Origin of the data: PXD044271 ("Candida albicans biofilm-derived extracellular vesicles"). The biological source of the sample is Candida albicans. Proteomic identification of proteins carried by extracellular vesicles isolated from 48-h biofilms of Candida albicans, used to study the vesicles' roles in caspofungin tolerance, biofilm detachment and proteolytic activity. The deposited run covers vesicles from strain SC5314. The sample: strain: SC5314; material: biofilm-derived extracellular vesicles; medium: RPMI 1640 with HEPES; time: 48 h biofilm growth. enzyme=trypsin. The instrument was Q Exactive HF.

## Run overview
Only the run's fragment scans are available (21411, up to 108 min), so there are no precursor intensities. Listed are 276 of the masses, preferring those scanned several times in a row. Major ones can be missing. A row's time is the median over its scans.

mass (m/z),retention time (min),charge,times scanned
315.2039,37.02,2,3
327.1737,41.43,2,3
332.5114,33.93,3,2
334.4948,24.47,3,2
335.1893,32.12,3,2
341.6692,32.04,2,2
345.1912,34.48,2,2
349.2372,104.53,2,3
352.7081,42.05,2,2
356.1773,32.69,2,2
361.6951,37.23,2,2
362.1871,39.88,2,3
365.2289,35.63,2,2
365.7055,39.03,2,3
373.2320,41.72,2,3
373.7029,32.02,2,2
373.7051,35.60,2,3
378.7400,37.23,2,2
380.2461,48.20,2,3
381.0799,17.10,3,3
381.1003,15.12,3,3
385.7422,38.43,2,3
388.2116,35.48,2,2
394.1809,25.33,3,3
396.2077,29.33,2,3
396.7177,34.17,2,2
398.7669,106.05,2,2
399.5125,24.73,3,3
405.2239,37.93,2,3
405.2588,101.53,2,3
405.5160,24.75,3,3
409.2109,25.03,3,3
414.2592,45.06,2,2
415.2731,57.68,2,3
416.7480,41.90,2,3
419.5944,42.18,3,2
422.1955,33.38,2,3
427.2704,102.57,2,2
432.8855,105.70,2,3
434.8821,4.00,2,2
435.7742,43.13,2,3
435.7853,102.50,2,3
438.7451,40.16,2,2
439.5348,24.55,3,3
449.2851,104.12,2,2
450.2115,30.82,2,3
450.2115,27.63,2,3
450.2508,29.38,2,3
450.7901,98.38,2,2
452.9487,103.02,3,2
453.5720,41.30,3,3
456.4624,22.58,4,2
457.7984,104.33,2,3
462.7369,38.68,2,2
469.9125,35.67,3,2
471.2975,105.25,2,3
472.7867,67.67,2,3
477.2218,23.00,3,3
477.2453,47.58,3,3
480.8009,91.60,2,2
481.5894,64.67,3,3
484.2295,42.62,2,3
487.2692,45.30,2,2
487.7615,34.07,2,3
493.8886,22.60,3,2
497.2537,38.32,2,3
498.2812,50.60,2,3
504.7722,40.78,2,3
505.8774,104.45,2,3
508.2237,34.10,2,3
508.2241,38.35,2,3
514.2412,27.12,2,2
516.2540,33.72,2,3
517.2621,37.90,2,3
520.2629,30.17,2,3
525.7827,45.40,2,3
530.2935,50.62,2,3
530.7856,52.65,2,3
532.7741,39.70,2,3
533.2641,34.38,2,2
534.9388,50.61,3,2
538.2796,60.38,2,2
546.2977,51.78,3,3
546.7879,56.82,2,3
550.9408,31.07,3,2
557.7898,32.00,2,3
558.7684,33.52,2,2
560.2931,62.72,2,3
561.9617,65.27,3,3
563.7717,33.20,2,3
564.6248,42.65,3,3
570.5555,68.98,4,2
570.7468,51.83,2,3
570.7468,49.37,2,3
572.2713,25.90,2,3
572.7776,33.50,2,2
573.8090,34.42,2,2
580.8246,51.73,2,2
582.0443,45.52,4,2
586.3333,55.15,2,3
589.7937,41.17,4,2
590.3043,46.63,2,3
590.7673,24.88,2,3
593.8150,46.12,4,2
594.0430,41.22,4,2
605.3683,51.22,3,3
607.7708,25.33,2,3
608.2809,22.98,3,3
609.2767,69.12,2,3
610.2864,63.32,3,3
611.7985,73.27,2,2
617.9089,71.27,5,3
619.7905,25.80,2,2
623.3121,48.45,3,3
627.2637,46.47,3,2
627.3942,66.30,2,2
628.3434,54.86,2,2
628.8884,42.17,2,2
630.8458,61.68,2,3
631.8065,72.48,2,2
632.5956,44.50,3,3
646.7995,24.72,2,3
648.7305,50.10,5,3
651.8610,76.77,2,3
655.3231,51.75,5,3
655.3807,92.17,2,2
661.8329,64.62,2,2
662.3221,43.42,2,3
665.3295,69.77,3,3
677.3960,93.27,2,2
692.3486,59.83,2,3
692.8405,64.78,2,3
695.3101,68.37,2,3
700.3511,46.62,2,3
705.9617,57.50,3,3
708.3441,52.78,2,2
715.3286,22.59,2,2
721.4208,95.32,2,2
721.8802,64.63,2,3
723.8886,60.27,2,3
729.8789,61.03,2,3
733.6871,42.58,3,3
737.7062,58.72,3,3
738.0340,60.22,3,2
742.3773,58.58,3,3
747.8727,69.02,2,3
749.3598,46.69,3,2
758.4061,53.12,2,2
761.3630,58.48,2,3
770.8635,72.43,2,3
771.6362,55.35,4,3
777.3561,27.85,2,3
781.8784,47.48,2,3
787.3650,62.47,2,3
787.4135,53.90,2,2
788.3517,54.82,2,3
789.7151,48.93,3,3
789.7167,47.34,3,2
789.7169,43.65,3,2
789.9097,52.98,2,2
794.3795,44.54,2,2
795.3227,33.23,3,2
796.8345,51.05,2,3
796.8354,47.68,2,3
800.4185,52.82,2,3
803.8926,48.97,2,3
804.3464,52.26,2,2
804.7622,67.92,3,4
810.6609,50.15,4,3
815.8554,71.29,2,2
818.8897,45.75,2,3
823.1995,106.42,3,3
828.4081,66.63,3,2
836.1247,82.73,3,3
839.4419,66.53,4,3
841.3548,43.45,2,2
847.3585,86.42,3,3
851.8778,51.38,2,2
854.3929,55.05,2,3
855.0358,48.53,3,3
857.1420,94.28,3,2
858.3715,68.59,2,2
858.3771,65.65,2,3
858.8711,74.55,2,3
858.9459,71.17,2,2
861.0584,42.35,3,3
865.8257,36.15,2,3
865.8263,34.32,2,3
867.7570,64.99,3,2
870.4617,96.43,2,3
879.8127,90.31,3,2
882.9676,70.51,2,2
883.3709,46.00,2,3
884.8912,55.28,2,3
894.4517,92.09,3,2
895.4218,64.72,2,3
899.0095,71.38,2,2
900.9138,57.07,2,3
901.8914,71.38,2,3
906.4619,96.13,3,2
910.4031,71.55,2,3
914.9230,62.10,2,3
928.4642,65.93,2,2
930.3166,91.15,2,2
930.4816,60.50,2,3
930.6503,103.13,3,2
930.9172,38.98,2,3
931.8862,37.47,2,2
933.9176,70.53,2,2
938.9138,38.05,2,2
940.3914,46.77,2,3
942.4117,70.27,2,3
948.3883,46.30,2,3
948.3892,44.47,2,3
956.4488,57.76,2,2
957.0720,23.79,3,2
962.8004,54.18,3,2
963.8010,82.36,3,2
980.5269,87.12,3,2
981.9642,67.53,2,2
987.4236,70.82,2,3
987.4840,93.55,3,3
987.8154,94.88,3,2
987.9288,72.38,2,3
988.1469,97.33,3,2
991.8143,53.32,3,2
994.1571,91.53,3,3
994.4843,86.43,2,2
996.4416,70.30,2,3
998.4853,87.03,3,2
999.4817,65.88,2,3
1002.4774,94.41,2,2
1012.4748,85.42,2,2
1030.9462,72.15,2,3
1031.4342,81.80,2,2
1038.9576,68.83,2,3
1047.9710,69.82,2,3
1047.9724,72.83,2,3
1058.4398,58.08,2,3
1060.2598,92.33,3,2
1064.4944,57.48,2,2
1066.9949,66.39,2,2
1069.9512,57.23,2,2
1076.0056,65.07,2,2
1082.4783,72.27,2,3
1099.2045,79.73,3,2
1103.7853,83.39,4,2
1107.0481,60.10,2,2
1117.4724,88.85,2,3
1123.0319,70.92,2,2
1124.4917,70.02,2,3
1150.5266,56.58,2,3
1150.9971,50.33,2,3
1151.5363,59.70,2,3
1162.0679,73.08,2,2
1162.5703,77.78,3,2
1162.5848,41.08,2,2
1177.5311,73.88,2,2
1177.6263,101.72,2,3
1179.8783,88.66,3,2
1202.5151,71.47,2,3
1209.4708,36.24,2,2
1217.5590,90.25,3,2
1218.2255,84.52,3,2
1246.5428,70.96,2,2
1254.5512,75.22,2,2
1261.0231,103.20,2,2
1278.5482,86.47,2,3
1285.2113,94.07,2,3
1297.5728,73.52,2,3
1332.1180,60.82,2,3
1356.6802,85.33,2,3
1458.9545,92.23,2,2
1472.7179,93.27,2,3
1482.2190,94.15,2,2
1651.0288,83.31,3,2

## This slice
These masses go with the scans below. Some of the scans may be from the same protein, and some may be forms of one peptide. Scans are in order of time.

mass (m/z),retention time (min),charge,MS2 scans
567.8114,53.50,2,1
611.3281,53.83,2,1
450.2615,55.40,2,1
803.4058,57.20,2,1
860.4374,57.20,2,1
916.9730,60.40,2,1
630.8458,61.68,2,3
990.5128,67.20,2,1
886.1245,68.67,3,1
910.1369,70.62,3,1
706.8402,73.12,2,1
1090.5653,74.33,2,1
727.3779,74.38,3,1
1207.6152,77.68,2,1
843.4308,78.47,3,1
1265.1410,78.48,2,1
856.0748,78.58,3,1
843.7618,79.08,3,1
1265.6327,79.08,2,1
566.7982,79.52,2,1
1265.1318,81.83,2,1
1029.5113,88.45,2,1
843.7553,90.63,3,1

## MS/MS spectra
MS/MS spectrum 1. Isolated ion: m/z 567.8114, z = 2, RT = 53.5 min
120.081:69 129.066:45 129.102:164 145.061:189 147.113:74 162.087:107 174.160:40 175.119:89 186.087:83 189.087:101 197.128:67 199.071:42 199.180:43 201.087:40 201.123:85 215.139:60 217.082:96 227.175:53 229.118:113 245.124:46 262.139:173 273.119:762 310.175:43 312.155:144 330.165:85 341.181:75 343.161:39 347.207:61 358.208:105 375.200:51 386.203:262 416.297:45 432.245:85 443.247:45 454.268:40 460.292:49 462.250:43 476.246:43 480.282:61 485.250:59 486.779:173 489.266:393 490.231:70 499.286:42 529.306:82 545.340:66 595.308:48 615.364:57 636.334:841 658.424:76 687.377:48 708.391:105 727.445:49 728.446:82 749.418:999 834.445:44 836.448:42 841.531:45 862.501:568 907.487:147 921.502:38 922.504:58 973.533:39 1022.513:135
Potential peptides:
1) SGQIIFGGIDK, probability 99%
Annotation: 749.418 (y7) | 636.334 (y6) | 273.119 (b3) | 862.501 (y8) | 489.266 (y5) | 386.203 (b4) | 145.061 (b2) | 262.139 (y2) | 486.779 (y9-H2O^2) | 129.102 (y1-H2O) | 229.118 (internal ID) | 358.208 (a4) | 432.245 (y4) | 201.123 (internal ID-CO) | 186.087 (internal GQ) | 147.113 (y1) | 120.081 (immonium F) | 227.175 (internal II) | 375.200 (internal IFGG) | 245.124 (a3) | 199.180 (internal II-CO) | 499.286 (b5) | 343.161 (internal GGID) | 973.533 (y9-NH3)

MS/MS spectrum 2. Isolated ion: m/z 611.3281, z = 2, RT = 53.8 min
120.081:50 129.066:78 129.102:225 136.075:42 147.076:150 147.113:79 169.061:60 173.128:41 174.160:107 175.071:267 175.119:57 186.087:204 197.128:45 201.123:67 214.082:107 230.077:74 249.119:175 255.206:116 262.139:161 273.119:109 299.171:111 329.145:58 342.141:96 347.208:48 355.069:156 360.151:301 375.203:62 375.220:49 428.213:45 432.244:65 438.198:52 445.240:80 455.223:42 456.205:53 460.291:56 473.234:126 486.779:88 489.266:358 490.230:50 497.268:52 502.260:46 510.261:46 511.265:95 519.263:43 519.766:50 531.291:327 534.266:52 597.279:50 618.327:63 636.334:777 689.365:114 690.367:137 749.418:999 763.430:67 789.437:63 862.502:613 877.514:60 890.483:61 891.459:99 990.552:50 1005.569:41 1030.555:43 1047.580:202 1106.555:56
Against scan 1, this peptide measures about 87.03 Da heavier. The peaks in common include that scan's y1, y2, y4, y5, y6, y7 and y8. Shifted by that mass: that scan's b3 to 360.151 (b4 here), b4 to 473.234 (b5 here).
Potential peptides:
1) SSGQIIFGGIDK, probability 99%
Annotation: 749.418 (y7) | 636.334 (y6) | 862.502 (y8) | 489.266 (y5) | 360.151 (b4) | 175.071 (b2) | 129.102 (y1-H2O) | 186.087 (internal GQ) | 1047.580 (y10) | 262.139 (y2) | 147.076 (a2) | 473.234 (b5) | 299.171 (internal GQI) | 273.119 (internal SGQ) | 214.082 (b3-H2O) | 342.141 (b4-H2O) | 486.779 (y9-H2O^2) | 445.240 (a5) | 147.113 (y1) | 432.244 (y4) | 618.327 (y6-H2O) | 375.203 (internal IFGG) | 456.205 (b5-NH3) | 120.081 (immonium F) | 990.552 (y9) | 375.220 (y3) | 1030.555 (y10-NH3) | 455.223 (b5-H2O)

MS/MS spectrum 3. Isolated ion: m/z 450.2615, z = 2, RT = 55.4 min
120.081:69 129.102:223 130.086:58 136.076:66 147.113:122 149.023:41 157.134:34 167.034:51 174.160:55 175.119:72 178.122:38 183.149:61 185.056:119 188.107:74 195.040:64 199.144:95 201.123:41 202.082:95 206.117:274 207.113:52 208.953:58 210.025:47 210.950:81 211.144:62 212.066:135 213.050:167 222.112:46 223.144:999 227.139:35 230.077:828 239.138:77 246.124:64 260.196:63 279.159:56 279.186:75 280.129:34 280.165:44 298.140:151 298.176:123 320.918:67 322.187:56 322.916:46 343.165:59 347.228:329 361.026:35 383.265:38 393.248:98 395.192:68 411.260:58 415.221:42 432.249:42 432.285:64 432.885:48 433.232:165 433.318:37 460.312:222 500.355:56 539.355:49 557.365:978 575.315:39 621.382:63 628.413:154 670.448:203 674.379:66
Potential peptides:
1) DNLPISLK, probability 99%
Annotation: 557.365 (y5) | 230.077 (b2) | 347.228 (y3) | 129.102 (y1-H2O) | 460.312 (y4) | 670.448 (y6) | 213.050 (b2-NH3) | 212.066 (b2-H2O) | 298.176 (internal PIS) | 147.113 (y1) | 202.082 (a2) | 279.186 (y5^2) | 260.196 (y2) | 211.144 (internal LP) | 183.149 (internal LP-CO) | 343.165 (b3) | 411.260 (internal LPIS) | 130.086 (y1-NH3) | 539.355 (y5-H2O) | 280.165 (internal PIS-H2O) | 201.123 (internal IS)

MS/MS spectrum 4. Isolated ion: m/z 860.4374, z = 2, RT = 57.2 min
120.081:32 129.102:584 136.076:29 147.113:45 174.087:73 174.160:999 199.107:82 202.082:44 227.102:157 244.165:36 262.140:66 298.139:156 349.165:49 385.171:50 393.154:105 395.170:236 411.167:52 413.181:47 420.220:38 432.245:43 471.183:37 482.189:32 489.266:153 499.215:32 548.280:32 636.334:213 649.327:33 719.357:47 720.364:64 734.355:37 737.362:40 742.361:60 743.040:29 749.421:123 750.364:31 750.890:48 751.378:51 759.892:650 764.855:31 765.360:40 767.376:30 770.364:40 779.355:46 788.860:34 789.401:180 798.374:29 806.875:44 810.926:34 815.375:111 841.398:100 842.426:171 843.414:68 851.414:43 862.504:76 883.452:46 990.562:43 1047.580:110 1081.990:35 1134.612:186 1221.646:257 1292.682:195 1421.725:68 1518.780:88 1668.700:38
Compared with scan 2, the neutral mass is about 498.22 Da heavier. The peaks in common include scan 2's y2, y4, y5, y6, y7, y8, y9 and y10.
Potential peptides:
1) NSPEASSGQIIFGGIDK, probability 90%
Annotation: 759.892 (y15^2) | 129.102 (y1-H2O) | 1221.646 (y12) | 636.334 (y6) | 1292.682 (y13) | 1134.612 (y11) | 298.139 (internal PEA) | 489.266 (y5) | 749.421 (y7) | 1047.580 (y10) | 1518.780 (y15) | 862.504 (y8) | 174.087 (a2) | 1421.725 (y14) | 262.140 (y2) | 751.378 (y15-NH3^2) | 385.171 (internal SPEA) | 750.890 (y15-H2O^2) | 147.113 (y1) | 202.082 (b2) | 990.562 (y9) | 432.245 (y4) | 120.081 (immonium F) | 499.215 (b5) | 482.189 (b5-NH3)

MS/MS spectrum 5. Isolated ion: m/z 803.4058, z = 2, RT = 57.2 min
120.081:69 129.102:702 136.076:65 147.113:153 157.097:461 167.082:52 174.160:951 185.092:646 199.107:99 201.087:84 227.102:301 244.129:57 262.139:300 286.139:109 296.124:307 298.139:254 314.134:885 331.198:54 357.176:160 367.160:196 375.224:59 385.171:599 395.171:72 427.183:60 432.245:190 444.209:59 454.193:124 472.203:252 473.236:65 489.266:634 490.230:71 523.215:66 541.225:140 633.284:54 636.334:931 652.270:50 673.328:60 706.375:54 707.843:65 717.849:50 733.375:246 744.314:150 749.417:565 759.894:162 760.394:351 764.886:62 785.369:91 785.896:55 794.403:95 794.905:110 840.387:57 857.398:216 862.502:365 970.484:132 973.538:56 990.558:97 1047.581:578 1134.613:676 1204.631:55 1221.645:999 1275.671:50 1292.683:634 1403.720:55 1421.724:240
Relative to scan 4, this peptide measures about 114.06 Da lighter. The peaks in common include scan 4's y8, y9, y10, y11, y12, y13, y14 and y15^2.
Potential peptides:
1) SPEASSGQIIFGGIDK, probability 99%
Annotation: 1221.645 (y12) | 636.334 (y6) | 314.134 (b3) | 129.102 (y1-H2O) | 1134.613 (y11) | 185.092 (b2) | 489.266 (y5) | 1292.683 (y13) | 385.171 (b4) | 1047.581 (y10) | 749.417 (y7) | 157.097 (a2) | 862.502 (y8) | 296.124 (b3-H2O) | 227.102 (internal PE) | 262.139 (y2) | 298.139 (internal PEA) | 472.203 (b5) | 1421.724 (y14) | 857.398 (b9) | 367.160 (b4-H2O) | 432.245 (y4) | 759.894 (y15^2) | 357.176 (a4) | 147.113 (y1) | 744.314 (b8) | 541.225 (b6-H2O) | 970.484 (b10) | 454.193 (b5-H2O) | 794.905 (precursor-H2O^2+i) | 286.139 (a3) | 199.107 (internal PE-CO) | 990.558 (y9) | 794.403 (precursor-H2O^2) | 201.087 (internal EA) | 120.081 (immonium F) | 375.224 (y3) | 444.209 (a5) | 244.129 (y2-H2O) | 973.538 (y9-NH3) | 1403.720 (y14-H2O) | 167.082 (b2-H2O)

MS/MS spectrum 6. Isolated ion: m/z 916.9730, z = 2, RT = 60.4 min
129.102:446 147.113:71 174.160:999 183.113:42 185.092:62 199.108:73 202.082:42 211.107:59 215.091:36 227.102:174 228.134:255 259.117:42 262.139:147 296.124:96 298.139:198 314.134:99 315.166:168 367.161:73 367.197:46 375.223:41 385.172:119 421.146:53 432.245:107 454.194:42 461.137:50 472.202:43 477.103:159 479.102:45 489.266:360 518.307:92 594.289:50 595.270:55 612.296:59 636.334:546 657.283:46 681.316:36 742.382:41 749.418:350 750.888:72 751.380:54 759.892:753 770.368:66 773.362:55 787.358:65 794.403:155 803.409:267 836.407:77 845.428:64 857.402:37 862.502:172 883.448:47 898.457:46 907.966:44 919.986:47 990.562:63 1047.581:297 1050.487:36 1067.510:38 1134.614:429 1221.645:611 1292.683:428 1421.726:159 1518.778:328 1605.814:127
Relative to scan 4, the neutral mass is about 113.07 Da heavier. Shared peaks include scan 4's y9, y10, y11, y12, y13, y14, y15 and y15^2. Shifted by that mass: scan 4's b5 to 612.296 (b6 here).
Potential peptides:
1) LNSPEASSGQIIFGGIDK, probability 99%
Annotation: 759.892 (y15^2) | 1221.645 (y12) | 636.334 (y6) | 129.102 (y1-H2O) | 1134.614 (y11) | 1292.683 (y13) | 489.266 (y5) | 749.418 (y7) | 1518.778 (y15) | 1047.581 (y10) | 803.409 (y16^2) | 228.134 (b2) | 298.139 (b3-NH3) | 227.102 (internal PE) | 862.502 (y8) | 315.166 (b3) | 1421.726 (y14) | 794.403 (y16-H2O^2) | 262.139 (y2) | 1605.814 (y16) | 385.172 (internal SPEA) | 432.245 (y4) | 314.134 (internal SPE) | 296.124 (internal SPE-H2O) | 199.108 (internal PE-CO) | 750.888 (y15-H2O^2) | 147.113 (y1) | 990.562 (y9) | 185.092 (internal SP) | 211.107 (b2-NH3) | 612.296 (b6) | 595.270 (b6-NH3) | 751.380 (y15-NH3^2) | 594.289 (b6-H2O) | 907.966 (precursor-H2O^2) | 472.202 (internal PEASS) | 202.082 (internal NS) | 375.223 (y3) | 681.316 (b7-H2O)

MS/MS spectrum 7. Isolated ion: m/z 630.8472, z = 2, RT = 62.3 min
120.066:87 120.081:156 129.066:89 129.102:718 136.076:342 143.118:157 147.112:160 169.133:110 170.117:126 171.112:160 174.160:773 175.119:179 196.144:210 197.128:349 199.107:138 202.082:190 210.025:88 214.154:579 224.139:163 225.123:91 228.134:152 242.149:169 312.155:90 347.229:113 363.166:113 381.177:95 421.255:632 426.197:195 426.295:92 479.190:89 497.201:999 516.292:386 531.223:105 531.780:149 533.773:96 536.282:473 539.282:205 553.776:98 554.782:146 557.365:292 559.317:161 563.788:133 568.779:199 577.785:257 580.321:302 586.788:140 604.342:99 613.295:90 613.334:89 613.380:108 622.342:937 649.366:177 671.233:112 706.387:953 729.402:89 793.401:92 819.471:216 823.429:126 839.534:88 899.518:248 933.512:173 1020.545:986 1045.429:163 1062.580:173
Against scan 3, this peptide measures about 361.17 Da heavier. The peaks in common include scan 3's y1, y3 and y5.
Potential peptides:
1) TPYDNLPISLK, probability 99%
Annotation: 129.102 (y1-H2O) | 136.076 (immonium Y) | 580.321 (y10^2) | 557.365 (y5) | 899.518 (y8) | 1062.580 (y9) | 147.112 (y1) | 171.112 (a2) | 199.107 (b2) | 347.229 (y3)

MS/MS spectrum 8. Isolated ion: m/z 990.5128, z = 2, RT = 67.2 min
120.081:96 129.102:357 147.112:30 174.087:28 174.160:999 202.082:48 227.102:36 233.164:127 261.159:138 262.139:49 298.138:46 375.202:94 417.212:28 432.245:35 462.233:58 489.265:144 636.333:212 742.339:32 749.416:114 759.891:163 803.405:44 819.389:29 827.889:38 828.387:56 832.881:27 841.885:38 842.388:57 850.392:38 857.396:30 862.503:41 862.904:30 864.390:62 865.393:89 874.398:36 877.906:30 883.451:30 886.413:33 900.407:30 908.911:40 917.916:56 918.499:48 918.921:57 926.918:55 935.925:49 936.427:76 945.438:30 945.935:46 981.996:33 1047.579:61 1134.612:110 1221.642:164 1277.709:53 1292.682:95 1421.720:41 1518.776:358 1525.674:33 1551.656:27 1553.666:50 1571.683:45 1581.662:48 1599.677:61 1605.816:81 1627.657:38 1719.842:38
Compared with scan 6, the neutral mass is about 147.08 Da heavier. Shared peaks include scan 6's y10, y11, y12, y13, y14, y15, y15^2 and y16^2.
Potential peptides:
1) FLNSPEASSGQIIFGGIDK, probability 90%
Annotation: 1518.776 (y15) | 129.102 (y1-H2O) | 636.333 (y6) | 1221.642 (y12) | 759.891 (y15^2) | 489.265 (y5) | 261.159 (b2) | 233.164 (a2) | 749.416 (y7) | 1134.612 (y11) | 120.081 (immonium F) | 1292.682 (y13) | 375.202 (b3) | 1047.579 (y10) | 462.233 (b4) | 828.387 (b8-H2O) | 262.139 (y2) | 202.082 (internal NS) | 298.138 (internal PEA) | 803.405 (y16^2) | 862.503 (y8) | 1421.720 (y14) | 1719.842 (y17) | 227.102 (internal PE) | 432.245 (y4) | 981.996 (precursor-NH3^2) | 742.339 (b7-NH3) | 147.112 (y1) | 174.087 (internal NS-CO)

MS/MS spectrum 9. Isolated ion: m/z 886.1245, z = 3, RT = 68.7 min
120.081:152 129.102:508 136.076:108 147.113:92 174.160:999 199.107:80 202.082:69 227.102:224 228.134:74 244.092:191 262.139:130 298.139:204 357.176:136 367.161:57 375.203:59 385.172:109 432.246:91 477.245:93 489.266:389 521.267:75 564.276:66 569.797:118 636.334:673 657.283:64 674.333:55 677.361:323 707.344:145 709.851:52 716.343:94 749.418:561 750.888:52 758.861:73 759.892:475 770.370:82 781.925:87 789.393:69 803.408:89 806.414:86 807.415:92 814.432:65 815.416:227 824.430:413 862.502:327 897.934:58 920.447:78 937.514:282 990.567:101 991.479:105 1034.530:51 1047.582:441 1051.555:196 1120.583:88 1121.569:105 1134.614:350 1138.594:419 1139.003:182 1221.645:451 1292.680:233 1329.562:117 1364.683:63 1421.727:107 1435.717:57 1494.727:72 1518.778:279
Compared with scan 8, this peptide measures about 676.34 Da heavier. Shared peaks include scan 8's y10, y11, y12, y13, y14, y15, y15^2 and y16^2. Moved by the same mass: that scan's b2 to 937.514 (b8 here), b3 to 1051.555 (b9 here), b4 to 1138.594 (b10 here).
Potential peptides:
1) KNAYSLFLNSPEASSGQIIFGGIDK, probability 99%
Annotation: 636.334 (y6) | 749.418 (y7) | 129.102 (y1-H2O) | 759.892 (y15^2) | 1221.645 (y12) | 1047.582 (y10) | 1138.594 (b10) | 824.430 (b7) | 489.266 (y5) | 1134.614 (y11) | 862.502 (y8) | 677.361 (b6) | 937.514 (b8) | 1518.778 (y15) | 1292.680 (y13) | 227.102 (internal PE) | 298.139 (internal PEA) | 1051.555 (b9) | 120.081 (immonium F) | 262.139 (y2) | 569.797 (b10^2) | 385.172 (internal SPEA) | 136.076 (immonium Y) | 1421.727 (y14) | 1121.569 (b10-NH3) | 990.567 (y9) | 477.245 (b4) | 147.113 (y1) | 432.246 (y4) | 803.408 (y16^2) | 1120.583 (b10-H2O) | 806.414 (b7-H2O) | 199.107 (internal PE-CO) | 228.134 (internal LN) | 202.082 (internal NS) | 564.276 (b5) | 1364.683 (b12) | 375.203 (internal FLN) | 897.934 (b17^2) | 1435.717 (b13) | 674.333 (b12-NH3^2) | 750.888 (y15-H2O^2) | 709.851 (b13-NH3^2) | 1034.530 (b9-NH3)

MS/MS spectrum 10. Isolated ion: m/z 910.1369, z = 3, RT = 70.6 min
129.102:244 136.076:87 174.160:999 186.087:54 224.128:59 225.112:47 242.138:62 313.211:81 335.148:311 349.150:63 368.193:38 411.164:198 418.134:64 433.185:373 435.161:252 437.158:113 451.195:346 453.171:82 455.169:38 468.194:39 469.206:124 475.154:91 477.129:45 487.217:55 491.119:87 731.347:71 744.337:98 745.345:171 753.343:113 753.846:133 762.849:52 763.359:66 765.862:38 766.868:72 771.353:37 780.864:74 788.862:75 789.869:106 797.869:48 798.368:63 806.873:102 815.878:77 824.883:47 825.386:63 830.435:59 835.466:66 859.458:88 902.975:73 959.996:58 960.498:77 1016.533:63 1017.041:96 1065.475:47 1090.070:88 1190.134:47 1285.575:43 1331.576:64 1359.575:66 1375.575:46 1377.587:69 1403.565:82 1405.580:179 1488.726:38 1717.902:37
Potential peptides:
1) NAYSLFLNSPEASSGQIIFGGIDKAK picked at isotope +1, probability 90%
Annotation: 129.102 (y1-H2O) | 1017.041 (y20^2+i) | 1090.070 (y21^2) | 859.458 (y17^2) | 136.076 (immonium Y) | 960.498 (y19^2+i) | 902.975 (y18^2) | 835.466 (y8) | 349.150 (b3) | 1016.533 (y20^2) | 959.996 (y19^2) | 186.087 (b2) | 1190.134 (y23^2) | 1717.902 (y17)

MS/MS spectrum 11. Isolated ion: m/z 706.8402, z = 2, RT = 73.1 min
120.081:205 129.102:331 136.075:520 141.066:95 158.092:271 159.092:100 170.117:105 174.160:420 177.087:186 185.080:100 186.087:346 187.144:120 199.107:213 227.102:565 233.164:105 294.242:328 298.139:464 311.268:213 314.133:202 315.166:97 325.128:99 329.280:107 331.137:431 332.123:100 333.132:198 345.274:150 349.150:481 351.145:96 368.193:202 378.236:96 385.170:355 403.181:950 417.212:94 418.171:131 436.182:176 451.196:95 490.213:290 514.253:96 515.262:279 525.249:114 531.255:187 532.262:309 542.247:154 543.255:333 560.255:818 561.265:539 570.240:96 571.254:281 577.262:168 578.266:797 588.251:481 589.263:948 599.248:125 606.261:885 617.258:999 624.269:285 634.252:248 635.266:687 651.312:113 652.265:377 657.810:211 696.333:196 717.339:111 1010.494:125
Potential peptides:
1) NAYSLFLNSPEAS, probability 99%
Annotation: 403.181 (y4) | 136.075 (immonium Y) | 349.150 (b3) | 298.139 (internal PEA) | 331.137 (b3-H2O) | 385.170 (y4-H2O) | 186.087 (b2) | 490.213 (y5) | 158.092 (a2) | 120.081 (immonium F) | 314.133 (internal SPE) | 696.333 (b6) | 531.255 (b5-H2O) | 177.087 (y2) | 436.182 (b4) | 418.171 (b4-H2O) | 1010.494 (b9) | 717.339 (y7) | 332.123 (b3-NH3) | 315.166 (internal LNS)

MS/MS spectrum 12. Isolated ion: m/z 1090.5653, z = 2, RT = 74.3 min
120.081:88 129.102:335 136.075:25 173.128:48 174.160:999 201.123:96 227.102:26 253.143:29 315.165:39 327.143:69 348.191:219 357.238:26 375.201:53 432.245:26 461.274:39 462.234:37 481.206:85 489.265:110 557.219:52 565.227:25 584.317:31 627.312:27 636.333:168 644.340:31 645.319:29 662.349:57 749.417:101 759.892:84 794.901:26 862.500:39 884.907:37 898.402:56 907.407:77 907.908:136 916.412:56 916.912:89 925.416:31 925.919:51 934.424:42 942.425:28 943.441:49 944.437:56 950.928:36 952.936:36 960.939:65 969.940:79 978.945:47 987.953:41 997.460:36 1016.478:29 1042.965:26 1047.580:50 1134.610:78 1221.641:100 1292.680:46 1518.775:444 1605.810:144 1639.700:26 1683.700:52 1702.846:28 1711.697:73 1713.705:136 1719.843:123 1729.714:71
Relative to scan 8, the neutral mass is about 200.10 Da heavier. Shared peaks include scan 8's y8, y10, y11, y12, y13, y15, y15^2 and y17. Moved by the same mass: that scan's b2 to 461.274 (b4 here), b4 to 662.349 (b6 here).
Potential peptides:
1) SLFLNSPEASSGQIIFGGIDK, probability 99%
Annotation: 1518.775 (y15) | 129.102 (y1-H2O) | 348.191 (b3) | 636.333 (y6) | 1605.810 (y16) | 1719.843 (y17) | 489.265 (y5) | 749.417 (y7) | 1221.641 (y12) | 201.123 (b2) | 120.081 (immonium F) | 759.892 (y15^2) | 1134.610 (y11) | 662.349 (b6) | 375.201 (internal FLN) | 1047.580 (y10) | 173.128 (a2) | 1292.680 (y13) | 461.274 (b4) | 862.500 (y8) | 315.165 (internal LNS) | 462.234 (internal FLNS) | 644.340 (b6-H2O) | 645.319 (b6-NH3) | 432.245 (y4) | 794.901 (y16-NH3^2)

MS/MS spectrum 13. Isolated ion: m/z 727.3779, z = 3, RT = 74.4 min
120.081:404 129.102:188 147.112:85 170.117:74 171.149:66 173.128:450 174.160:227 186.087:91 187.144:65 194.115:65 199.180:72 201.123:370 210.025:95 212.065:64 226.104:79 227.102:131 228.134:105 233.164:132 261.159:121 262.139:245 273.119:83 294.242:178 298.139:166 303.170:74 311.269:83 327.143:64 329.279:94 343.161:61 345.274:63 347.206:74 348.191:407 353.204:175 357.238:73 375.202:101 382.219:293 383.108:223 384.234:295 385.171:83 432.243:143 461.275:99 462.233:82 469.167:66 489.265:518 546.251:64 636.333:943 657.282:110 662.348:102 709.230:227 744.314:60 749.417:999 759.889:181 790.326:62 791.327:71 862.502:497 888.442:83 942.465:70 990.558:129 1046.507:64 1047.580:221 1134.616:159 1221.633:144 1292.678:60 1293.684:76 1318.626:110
The same neutral mass as scan 12, at another charge and at about the same time. Recurring here: that scan's y6, y7, y8, y10, y11, y12, y13 and y15^2.
Potential peptides:
1) SLFLNSPEASSGQIIFGGIDK, probability 99%
Annotation: 749.417 (y7) | 636.333 (y6) | 489.265 (y5) | 862.502 (y8) | 173.128 (a2) | 348.191 (b3) | 120.081 (immonium F) | 201.123 (b2) | 262.139 (y2) | 1047.580 (y10) | 129.102 (y1-H2O) | 759.889 (y15^2) | 298.139 (internal PEA) | 1134.616 (y11) | 1221.633 (y12) | 432.243 (y4) | 233.164 (internal LF-CO) | 227.102 (internal PE) | 990.558 (y9) | 261.159 (internal LF) | 1318.626 (b13) | 228.134 (internal LN) | 662.348 (b6) | 375.202 (internal FLN) | 461.275 (b4) | 186.087 (internal GQ) | 147.112 (y1) | 273.119 (internal SGQ) | 888.442 (b8) | 385.171 (internal SPEA) | 462.233 (internal FLNS) | 1293.684 (y13+i) | 1046.507 (b10) | 343.161 (internal GGID) | 1292.678 (y13)

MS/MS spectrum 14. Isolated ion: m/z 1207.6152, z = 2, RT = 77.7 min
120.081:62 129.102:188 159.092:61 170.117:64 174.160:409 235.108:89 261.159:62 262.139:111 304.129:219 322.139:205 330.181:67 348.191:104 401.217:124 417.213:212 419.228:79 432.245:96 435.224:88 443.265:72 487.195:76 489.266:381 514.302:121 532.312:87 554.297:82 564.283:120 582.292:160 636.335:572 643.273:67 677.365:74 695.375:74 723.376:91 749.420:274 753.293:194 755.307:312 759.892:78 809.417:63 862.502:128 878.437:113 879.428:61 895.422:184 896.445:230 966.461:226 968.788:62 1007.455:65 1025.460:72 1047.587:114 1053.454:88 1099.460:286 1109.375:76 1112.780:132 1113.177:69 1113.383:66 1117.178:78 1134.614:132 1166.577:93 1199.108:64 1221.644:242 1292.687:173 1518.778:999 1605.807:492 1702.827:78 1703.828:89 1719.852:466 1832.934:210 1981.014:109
Against scan 12, the neutral mass is about 234.10 Da heavier. The peaks in common include that scan's y10, y11, y12, y13, y15, y15^2, y16 and y17. Moved by the same mass: that scan's b2 to 435.224 (b4 here), b3 to 582.292 (b5 here), b4 to 695.375 (b6 here), b6 to 896.445 (b8 here).
Potential peptides:
1) AYSLFLNSPEASSGQIIFGGIDK, probability 99%
Annotation: 1518.778 (y15) | 636.335 (y6) | 1605.807 (y16) | 1719.852 (y17) | 489.266 (y5) | 749.420 (y7) | 1221.644 (y12) | 896.445 (b8) | 304.129 (b3-H2O) | 417.213 (b4-H2O) | 1832.934 (y18) | 322.139 (b3) | 129.102 (y1-H2O) | 1292.687 (y13) | 582.292 (b5) | 1134.614 (y11) | 862.502 (y8) | 564.283 (b5-H2O) | 1047.587 (y10) | 878.437 (b8-H2O) | 262.139 (y2) | 348.191 (internal SLF) | 432.245 (y4) | 235.108 (b2) | 1703.828 (y17-NH3+i) | 435.224 (b4) | 554.297 (a5) | 1702.827 (y17-NH3) | 759.892 (y15^2) | 677.365 (b6-H2O) | 695.375 (b6) | 330.181 (internal SLF-H2O) | 1199.108 (precursor-NH3^2) | 809.417 (b7) | 120.081 (immonium F) | 261.159 (internal LF) | 879.428 (b8-NH3)

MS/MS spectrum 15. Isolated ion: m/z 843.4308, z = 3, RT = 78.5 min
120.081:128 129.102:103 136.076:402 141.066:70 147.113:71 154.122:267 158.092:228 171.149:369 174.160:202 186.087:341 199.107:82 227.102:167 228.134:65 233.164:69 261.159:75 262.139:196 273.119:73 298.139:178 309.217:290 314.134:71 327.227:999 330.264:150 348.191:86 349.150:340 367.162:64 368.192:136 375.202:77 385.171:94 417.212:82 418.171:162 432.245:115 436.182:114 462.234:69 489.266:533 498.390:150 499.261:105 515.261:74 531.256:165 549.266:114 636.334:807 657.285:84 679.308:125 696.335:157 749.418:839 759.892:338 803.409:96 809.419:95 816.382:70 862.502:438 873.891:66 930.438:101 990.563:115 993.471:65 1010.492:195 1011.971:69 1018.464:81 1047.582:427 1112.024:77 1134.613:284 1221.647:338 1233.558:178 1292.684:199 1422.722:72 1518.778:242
Against scan 14, this peptide measures about 114.05 Da heavier. Shared peaks include scan 14's y7, y8, y10, y11, y12, y13, y15 and y15^2. Moved by the same mass: that scan's b3 to 436.182 (b4 here), b4 to 549.266 (b5 here), b5 to 696.335 (b6 here), b6 to 809.419 (b7 here), b8 to 1010.492 (b9 here).
Potential peptides:
1) NAYSLFLNSPEASSGQIIFGGIDK, probability 99%
Annotation: 749.418 (y7) | 636.334 (y6) | 489.266 (y5) | 862.502 (y8) | 1047.582 (y10) | 136.076 (immonium Y) | 186.087 (b2) | 349.150 (b3) | 1221.647 (y12) | 759.892 (y15^2) | 1134.613 (y11) | 1518.778 (y15) | 158.092 (a2) | 1292.684 (y13) | 262.139 (y2) | 1010.492 (b9) | 298.139 (internal PEA) | 227.102 (internal PE) | 531.256 (b5-H2O) | 418.171 (b4-H2O) | 696.335 (b6) | 120.081 (immonium F) | 679.308 (b6-NH3) | 432.245 (y4) | 990.563 (y9) | 436.182 (b4) | 549.266 (b5) | 129.102 (y1-H2O) | 803.409 (y16^2) | 809.419 (b7) | 385.171 (internal SPEA) | 348.191 (internal SLF) | 199.107 (internal PE-CO) | 375.202 (internal FLN) | 261.159 (internal LF) | 273.119 (internal SGQ) | 147.113 (y1) | 314.134 (internal SPE) | 462.234 (internal FLNS) | 233.164 (internal LF-CO) | 993.471 (b9-NH3) | 228.134 (internal LN)

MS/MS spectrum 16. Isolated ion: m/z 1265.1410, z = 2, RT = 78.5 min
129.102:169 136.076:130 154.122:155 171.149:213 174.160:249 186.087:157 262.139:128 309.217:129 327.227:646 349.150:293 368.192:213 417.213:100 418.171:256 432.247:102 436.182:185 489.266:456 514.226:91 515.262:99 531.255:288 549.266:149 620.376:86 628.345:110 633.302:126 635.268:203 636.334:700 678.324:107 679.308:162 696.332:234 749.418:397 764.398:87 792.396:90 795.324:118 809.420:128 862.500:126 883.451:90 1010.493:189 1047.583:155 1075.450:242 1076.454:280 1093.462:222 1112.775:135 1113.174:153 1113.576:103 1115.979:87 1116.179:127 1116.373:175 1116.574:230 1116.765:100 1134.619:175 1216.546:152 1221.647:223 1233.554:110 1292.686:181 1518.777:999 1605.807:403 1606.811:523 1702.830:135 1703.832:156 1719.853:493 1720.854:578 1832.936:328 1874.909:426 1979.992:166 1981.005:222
Potential peptides:
1) NAYSLFLNSPEASSGQIIFGGIDK picked at isotope +1, probability 99%
Annotation: 1518.777 (y15) | 636.334 (y6) | 1720.854 (y17+i) | 1606.811 (y16+i) | 1719.853 (y17) | 489.266 (y5) | 1605.807 (y16) | 749.418 (y7) | 1832.936 (y18) | 349.150 (b3) | 531.255 (b5-H2O) | 418.171 (b4-H2O) | 696.332 (b6) | 1221.647 (y12) | 1981.005 (y19+i) | 1010.493 (b9) | 436.182 (b4) | 1292.686 (y13) | 1134.619 (y11) | 129.102 (y1-H2O) | 1979.992 (y19) | 679.308 (b6-NH3) | 186.087 (b2) | 1703.832 (y17-NH3+i) | 1047.583 (y10) | 549.266 (b5) | 1702.830 (y17-NH3) | 136.076 (immonium Y) | 809.420 (b7) | 262.139 (y2) | 862.500 (y8) | 678.324 (b6-H2O) | 432.247 (y4) | 792.396 (b7-NH3)

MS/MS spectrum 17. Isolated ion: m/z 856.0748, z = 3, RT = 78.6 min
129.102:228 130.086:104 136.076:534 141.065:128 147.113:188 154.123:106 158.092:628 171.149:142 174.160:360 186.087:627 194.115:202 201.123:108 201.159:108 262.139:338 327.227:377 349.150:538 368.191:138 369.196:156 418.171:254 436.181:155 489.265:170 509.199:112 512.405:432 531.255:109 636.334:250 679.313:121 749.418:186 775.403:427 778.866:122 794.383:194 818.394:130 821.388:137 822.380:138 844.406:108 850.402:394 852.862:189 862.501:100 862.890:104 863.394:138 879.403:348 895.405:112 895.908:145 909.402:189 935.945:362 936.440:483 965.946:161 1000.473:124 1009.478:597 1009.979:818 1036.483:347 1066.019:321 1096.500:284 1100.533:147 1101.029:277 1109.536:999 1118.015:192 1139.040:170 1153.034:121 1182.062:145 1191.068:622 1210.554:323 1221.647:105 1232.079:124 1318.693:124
Compared with scan 15, this peptide measures about 37.93 Da heavier. Recurring here: that scan's b4, y1, y2, y5, y6, y7, y8 and y12. Shifted by that mass, divided by the ion's charge: scan 15's y15^2 to 778.866, y16^2 to 822.380.
Potential peptides:
1) NAYSLFLNSPEASSGQIIFGGIDK + a calcium ion in place of two protons (+37.947 Da) (site open), probability 90%
Annotation: 1109.536 (y21^2) | 1009.979 (y19^2+i) | 158.092 (a2) | 186.087 (b2) | 1191.068 (y22^2) | 1009.478 (y19^2) | 349.150 (b3) | 136.076 (immonium Y) | 936.440 (y18^2+i) | 850.402 (precursor-NH3^3) | 935.945 (y18^2) | 879.403 (y17^2) | 262.139 (y2) | 1066.019 (y20^2) | 1101.029 (y21-NH3^2) | 418.171 (b4-H2O) | 636.334 (y6) | 129.102 (y1-H2O) | 794.383 (y22^3) | 147.113 (y1) | 749.418 (y7) | 489.265 (y5) | 436.181 (b4) | 1100.533 (y21-H2O^2) | 1182.062 (y22-H2O^2) | 822.380 (y16^2) | 1000.473 (y19-H2O^2) | 778.866 (y15^2) | 679.313 (b6-NH3) | 531.255 (b5-H2O) | 201.123 (internal SL) | 1221.647 (y12) | 130.086 (y1-NH3) | 862.501 (y8)

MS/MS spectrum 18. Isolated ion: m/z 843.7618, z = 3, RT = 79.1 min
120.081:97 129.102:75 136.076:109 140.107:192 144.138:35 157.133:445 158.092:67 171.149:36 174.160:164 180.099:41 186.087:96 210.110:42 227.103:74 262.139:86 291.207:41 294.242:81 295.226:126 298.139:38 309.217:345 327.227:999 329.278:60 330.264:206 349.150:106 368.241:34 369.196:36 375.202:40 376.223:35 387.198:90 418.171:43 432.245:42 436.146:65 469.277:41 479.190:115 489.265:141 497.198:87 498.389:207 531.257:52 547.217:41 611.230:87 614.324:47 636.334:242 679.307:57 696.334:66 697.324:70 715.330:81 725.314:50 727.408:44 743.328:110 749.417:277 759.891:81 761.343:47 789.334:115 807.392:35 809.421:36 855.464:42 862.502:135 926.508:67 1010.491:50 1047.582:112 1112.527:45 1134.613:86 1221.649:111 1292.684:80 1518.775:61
Potential peptides:
1) NAYSLFLNSPEASSGQIIFGGIDK picked at isotope +1, probability 99%
Annotation: 749.417 (y7) | 636.334 (y6) | 489.265 (y5) | 862.502 (y8) | 1047.582 (y10) | 1221.649 (y12) | 136.076 (immonium Y) | 349.150 (b3) | 120.081 (immonium F) | 186.087 (b2) | 1134.613 (y11) | 262.139 (y2) | 759.891 (y15^2) | 1292.684 (y13) | 129.102 (y1-H2O) | 158.092 (a2) | 696.334 (b6) | 1518.775 (y15) | 679.307 (b6-NH3) | 531.257 (b5-H2O) | 1010.491 (b9) | 418.171 (b4-H2O) | 432.245 (y4) | 375.202 (internal FLN) | 298.139 (internal PEA) | 809.421 (b7)

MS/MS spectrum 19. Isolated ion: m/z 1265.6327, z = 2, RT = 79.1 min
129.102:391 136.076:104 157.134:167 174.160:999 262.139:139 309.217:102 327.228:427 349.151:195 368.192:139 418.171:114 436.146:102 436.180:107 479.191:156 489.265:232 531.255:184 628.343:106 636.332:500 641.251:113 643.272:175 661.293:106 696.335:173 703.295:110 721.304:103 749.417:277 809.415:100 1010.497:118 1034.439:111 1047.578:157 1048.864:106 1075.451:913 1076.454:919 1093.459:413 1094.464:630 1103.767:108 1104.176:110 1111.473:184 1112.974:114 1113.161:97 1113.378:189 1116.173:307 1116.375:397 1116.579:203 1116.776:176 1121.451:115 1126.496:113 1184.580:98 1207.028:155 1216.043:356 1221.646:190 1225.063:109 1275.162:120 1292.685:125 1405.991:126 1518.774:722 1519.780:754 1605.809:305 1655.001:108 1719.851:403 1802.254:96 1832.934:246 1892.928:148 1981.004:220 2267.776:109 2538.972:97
Potential peptides:
1) NAYSLFLNSPEASSGQIIFGGIDK picked at isotope +2, probability 90%
Annotation: 1519.780 (y15+i) | 1518.774 (y15) | 636.332 (y6) | 1719.851 (y17) | 129.102 (y1-H2O) | 1605.809 (y16) | 749.417 (y7) | 1832.934 (y18) | 489.265 (y5) | 349.151 (b3) | 1221.646 (y12) | 531.255 (b5-H2O) | 696.335 (b6) | 1047.578 (y10) | 1892.928 (b18) | 262.139 (y2) | 1292.685 (y13) | 1010.497 (b9) | 418.171 (b4-H2O) | 436.180 (b4) | 136.076 (immonium Y) | 809.415 (b7)

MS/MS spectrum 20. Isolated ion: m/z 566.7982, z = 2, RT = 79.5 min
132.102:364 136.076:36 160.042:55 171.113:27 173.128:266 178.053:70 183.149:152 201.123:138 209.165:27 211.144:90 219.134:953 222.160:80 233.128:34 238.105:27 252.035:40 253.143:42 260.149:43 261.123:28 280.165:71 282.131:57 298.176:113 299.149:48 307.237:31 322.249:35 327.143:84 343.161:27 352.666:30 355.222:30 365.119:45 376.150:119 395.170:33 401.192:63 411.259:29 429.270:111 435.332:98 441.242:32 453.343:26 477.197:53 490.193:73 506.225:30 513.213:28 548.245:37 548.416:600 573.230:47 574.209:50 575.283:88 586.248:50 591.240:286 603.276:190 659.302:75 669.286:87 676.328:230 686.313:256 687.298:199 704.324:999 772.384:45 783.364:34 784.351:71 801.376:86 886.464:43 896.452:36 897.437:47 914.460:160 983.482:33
Potential peptides:
1) TPYDNLPISL, probability 99%
Annotation: 704.324 (b6) | 219.134 (y2) | 132.102 (y1) | 591.240 (b5) | 686.313 (b6-H2O) | 676.328 (a6) | 687.298 (b6-NH3) | 603.276 (internal PYDNL) | 914.460 (b8) | 183.149 (internal LP-CO) | 201.123 (y2-H2O) | 376.150 (internal PYD) | 298.176 (internal PIS) | 429.270 (y4) | 211.144 (internal LP) | 801.376 (b7) | 490.193 (internal PYDN) | 784.351 (b7-NH3) | 280.165 (internal PIS-H2O) | 477.197 (b4) | 574.209 (b5-NH3) | 573.230 (b5-H2O) | 897.437 (b8-NH3) | 886.464 (a8) | 896.452 (b8-H2O) | 136.076 (immonium Y) | 233.128 (internal PY-CO) | 783.364 (b7-H2O) | 983.482 (b9-H2O) | 506.225 (internal YDNL) | 411.259 (y4-H2O) | 261.123 (internal PY) | 343.161 (internal DNL) | 171.113 (a2)

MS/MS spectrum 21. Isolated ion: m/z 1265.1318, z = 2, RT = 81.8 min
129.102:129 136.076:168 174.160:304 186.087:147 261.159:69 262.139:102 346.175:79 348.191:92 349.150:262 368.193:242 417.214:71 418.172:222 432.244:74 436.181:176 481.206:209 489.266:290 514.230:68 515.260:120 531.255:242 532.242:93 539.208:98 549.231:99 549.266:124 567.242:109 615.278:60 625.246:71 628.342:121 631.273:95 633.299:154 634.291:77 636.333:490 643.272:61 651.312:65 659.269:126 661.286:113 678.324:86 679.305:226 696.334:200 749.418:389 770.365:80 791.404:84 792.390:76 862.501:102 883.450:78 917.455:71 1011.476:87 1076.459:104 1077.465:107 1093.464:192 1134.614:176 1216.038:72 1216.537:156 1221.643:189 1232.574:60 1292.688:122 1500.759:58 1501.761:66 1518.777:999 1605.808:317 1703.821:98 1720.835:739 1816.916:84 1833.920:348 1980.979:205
Compared with scan 15, this peptide measures about 0.98 Da heavier. The peaks in common include that scan's y5, y6, y7, y8, y11, y12, y13 and y15. Moved by the same mass: scan 15's b9 to 1011.476.
Potential peptides:
1) NAYSLFLN(+0.98)SPEASSGQIIFGGIDK, probability 99%
Annotation: 1518.777 (y15) | 1720.835 (y17) | 636.333 (y6) | 749.418 (y7) | 1833.920 (y18) | 1605.808 (y16) | 489.266 (y5) | 349.150 (b3) | 531.255 (b5-H2O) | 679.305 (b6-NH3) | 418.172 (b4-H2O) | 1980.979 (y19) | 696.334 (b6) | 1221.643 (y12) | 436.181 (b4) | 1134.614 (y11) | 136.076 (immonium Y) | 186.087 (b2) | 129.102 (y1-H2O) | 549.266 (b5) | 1292.688 (y13) | 262.139 (y2) | 862.501 (y8) | 1703.821 (y17-NH3) | 532.242 (b5-NH3) | 348.191 (internal SLF) | 1011.476 (b9) | 678.324 (b6-H2O) | 791.404 (b7-H2O) | 792.390 (b7-NH3) | 432.244 (y4) | 917.455 (y18^2) | 261.159 (internal LF) | 1501.761 (y15-NH3) | 1500.759 (y15-H2O)

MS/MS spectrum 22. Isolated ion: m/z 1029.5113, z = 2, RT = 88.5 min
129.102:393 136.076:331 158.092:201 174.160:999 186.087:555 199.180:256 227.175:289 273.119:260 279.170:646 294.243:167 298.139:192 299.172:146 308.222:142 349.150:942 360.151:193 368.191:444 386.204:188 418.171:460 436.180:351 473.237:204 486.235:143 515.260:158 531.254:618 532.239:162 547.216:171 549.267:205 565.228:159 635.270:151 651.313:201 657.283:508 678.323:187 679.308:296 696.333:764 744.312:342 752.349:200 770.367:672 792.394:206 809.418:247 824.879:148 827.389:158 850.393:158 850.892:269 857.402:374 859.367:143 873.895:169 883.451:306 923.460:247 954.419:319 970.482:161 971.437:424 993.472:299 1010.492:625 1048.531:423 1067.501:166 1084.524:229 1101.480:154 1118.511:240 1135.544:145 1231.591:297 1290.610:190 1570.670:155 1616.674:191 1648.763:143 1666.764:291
Compared with scan 15, the neutral mass is about 470.26 Da lighter. Recurring here: that scan's b2, b3, b4, b5, b6, b7 and b9. Moved by the same mass: scan 15's y15 to 1048.531 (y10 here).
Potential peptides:
1) NAYSLFLNSPEASSGQIIF, probability 99%
Annotation: 349.150 (b3) | 696.333 (b6) | 279.170 (y2) | 1010.492 (b9) | 531.254 (b5-H2O) | 186.087 (b2) | 418.171 (b4-H2O) | 1048.531 (y10) | 436.180 (b4) | 136.076 (immonium Y) | 993.472 (b9-NH3) | 1231.591 (y12-H2O) | 679.308 (b6-NH3) | 1666.764 (b16) | 227.175 (internal II) | 273.119 (internal SGQ) | 199.180 (internal II-CO) | 809.418 (b7) | 923.460 (b8) | 792.394 (b7-NH3) | 549.267 (b5) | 158.092 (a2) | 360.151 (internal SSGQ) | 298.139 (internal PEA) | 386.204 (internal SGQI) | 678.323 (b6-H2O) | 532.239 (b5-NH3) | 299.172 (internal GQI) | 1648.763 (b16-H2O)

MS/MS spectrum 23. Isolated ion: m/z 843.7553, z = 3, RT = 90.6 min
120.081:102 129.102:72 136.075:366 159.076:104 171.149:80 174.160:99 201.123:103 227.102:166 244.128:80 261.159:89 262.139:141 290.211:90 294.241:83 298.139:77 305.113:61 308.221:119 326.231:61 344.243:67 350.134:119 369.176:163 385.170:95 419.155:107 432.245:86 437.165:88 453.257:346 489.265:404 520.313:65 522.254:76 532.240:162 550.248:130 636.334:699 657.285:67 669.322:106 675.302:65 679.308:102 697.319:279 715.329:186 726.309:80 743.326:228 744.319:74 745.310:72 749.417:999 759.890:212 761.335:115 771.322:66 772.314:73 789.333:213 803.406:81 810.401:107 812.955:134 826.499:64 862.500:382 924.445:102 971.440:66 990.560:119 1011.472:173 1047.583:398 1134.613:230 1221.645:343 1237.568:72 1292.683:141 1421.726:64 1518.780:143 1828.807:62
The same neutral mass as scan 21, at another charge, but 9 min later. A modification may sit on another residue here, which would move the fragments between the two sites. Shared peaks include that scan's y5, y6, y7, y8, y11, y12, y13 and y15.
Potential peptides:
1) N(+0.98)AYSLFLNSPEASSGQIIFGGIDK, probability 98%
Annotation: 749.417 (y7) | 636.334 (y6) | 489.265 (y5) | 1047.583 (y10) | 862.500 (y8) | 136.075 (immonium Y) | 1221.645 (y12) | 697.319 (b6) | 1134.613 (y11) | 759.890 (y15^2) | 1011.472 (b9) | 227.102 (internal PE) | 532.240 (b5-H2O) | 1518.780 (y15) | 1292.683 (y13) | 262.139 (y2) | 550.248 (b5) | 350.134 (b3) | 990.560 (y9) | 810.401 (b7) | 419.155 (b4-H2O) | 669.322 (a6) | 159.076 (a2) | 201.123 (internal SL) | 924.445 (b8) | 679.308 (b6-H2O) | 120.081 (immonium F) | 385.170 (internal SPEA) | 261.159 (internal LF) | 437.165 (b4) | 432.245 (y4) | 803.406 (y16^2) | 244.128 (y2-H2O) | 298.139 (internal PEA) | 522.254 (a5) | 1237.568 (b11) | 129.102 (y1-H2O) | 1421.726 (y14)

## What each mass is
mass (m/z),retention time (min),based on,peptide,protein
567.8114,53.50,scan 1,SGQIIFGGIDK,SAP6 (or a close relative)
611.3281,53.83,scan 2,SSGQIIFGGIDK,SAP6 (or a close relative)
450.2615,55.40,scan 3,DNLPISLK,SAP6
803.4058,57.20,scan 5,SPEASSGQIIFGGIDK,SAP6 (or a close relative)
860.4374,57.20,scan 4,NSPEASSGQIIFGGIDK,SAP6 (or a close relative)
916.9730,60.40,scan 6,LNSPEASSGQIIFGGIDK,SAP6 (or a close relative)
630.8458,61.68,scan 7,TPYDNLPISLK,SAP6
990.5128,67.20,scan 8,FLNSPEASSGQIIFGGIDK,SAP6 (or a close relative)
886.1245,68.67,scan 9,KNAYSLFLNSPEASSGQIIFGGIDK,SAP6 (or a close relative)
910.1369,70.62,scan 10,NAYSLFLNSPEASSGQIIFGGIDKAK picked at isotope +1,SAP6 (or a close relative)
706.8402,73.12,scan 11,NAYSLFLNSPEAS,SAP6 (or a close relative)
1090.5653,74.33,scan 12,SLFLNSPEASSGQIIFGGIDK,SAP6 (or a close relative)
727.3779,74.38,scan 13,SLFLNSPEASSGQIIFGGIDK,SAP6 (or a close relative)
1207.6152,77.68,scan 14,AYSLFLNSPEASSGQIIFGGIDK,SAP6 (or a close relative)
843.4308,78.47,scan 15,NAYSLFLNSPEASSGQIIFGGIDK,SAP6 (or a close relative)
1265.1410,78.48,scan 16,NAYSLFLNSPEASSGQIIFGGIDK picked at isotope +1,SAP6 (or a close relative)
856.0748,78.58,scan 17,NAYSLFLNSPEASSGQIIFGGIDK with a calcium ion in place of two protons (+37.947 Da) (unlocalised),SAP6 (or a close relative)
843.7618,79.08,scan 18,NAYSLFLNSPEASSGQIIFGGIDK picked at isotope +1,SAP6 (or a close relative)
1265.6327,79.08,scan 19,NAYSLFLNSPEASSGQIIFGGIDK picked at isotope +2,SAP6 (or a close relative)
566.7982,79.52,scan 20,TPYDNLPISL,SAP6
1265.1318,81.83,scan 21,NAYSLFLN(+0.98)SPEASSGQIIFGGIDK,SAP6 (or a close relative)
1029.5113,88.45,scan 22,NAYSLFLNSPEASSGQIIF,SAP6 (or a close relative)
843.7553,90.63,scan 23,N(+0.98)AYSLFLNSPEASSGQIIFGGIDK,SAP6 (or a close relative)

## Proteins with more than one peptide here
- Scans 1, 2, 3, 4, 5, 6, 7, 8, 9, 10, 11, 12, 13, 14, 15, 16, 17, 18, 19, 20, 21, 22 and 23: 16 peptides of Secreted aspartic protease 6 (SAP6, P43095). These scans cover residues 212-222 and 229-255 of its 418 residues. 13 of the peptides could also come from a close relative.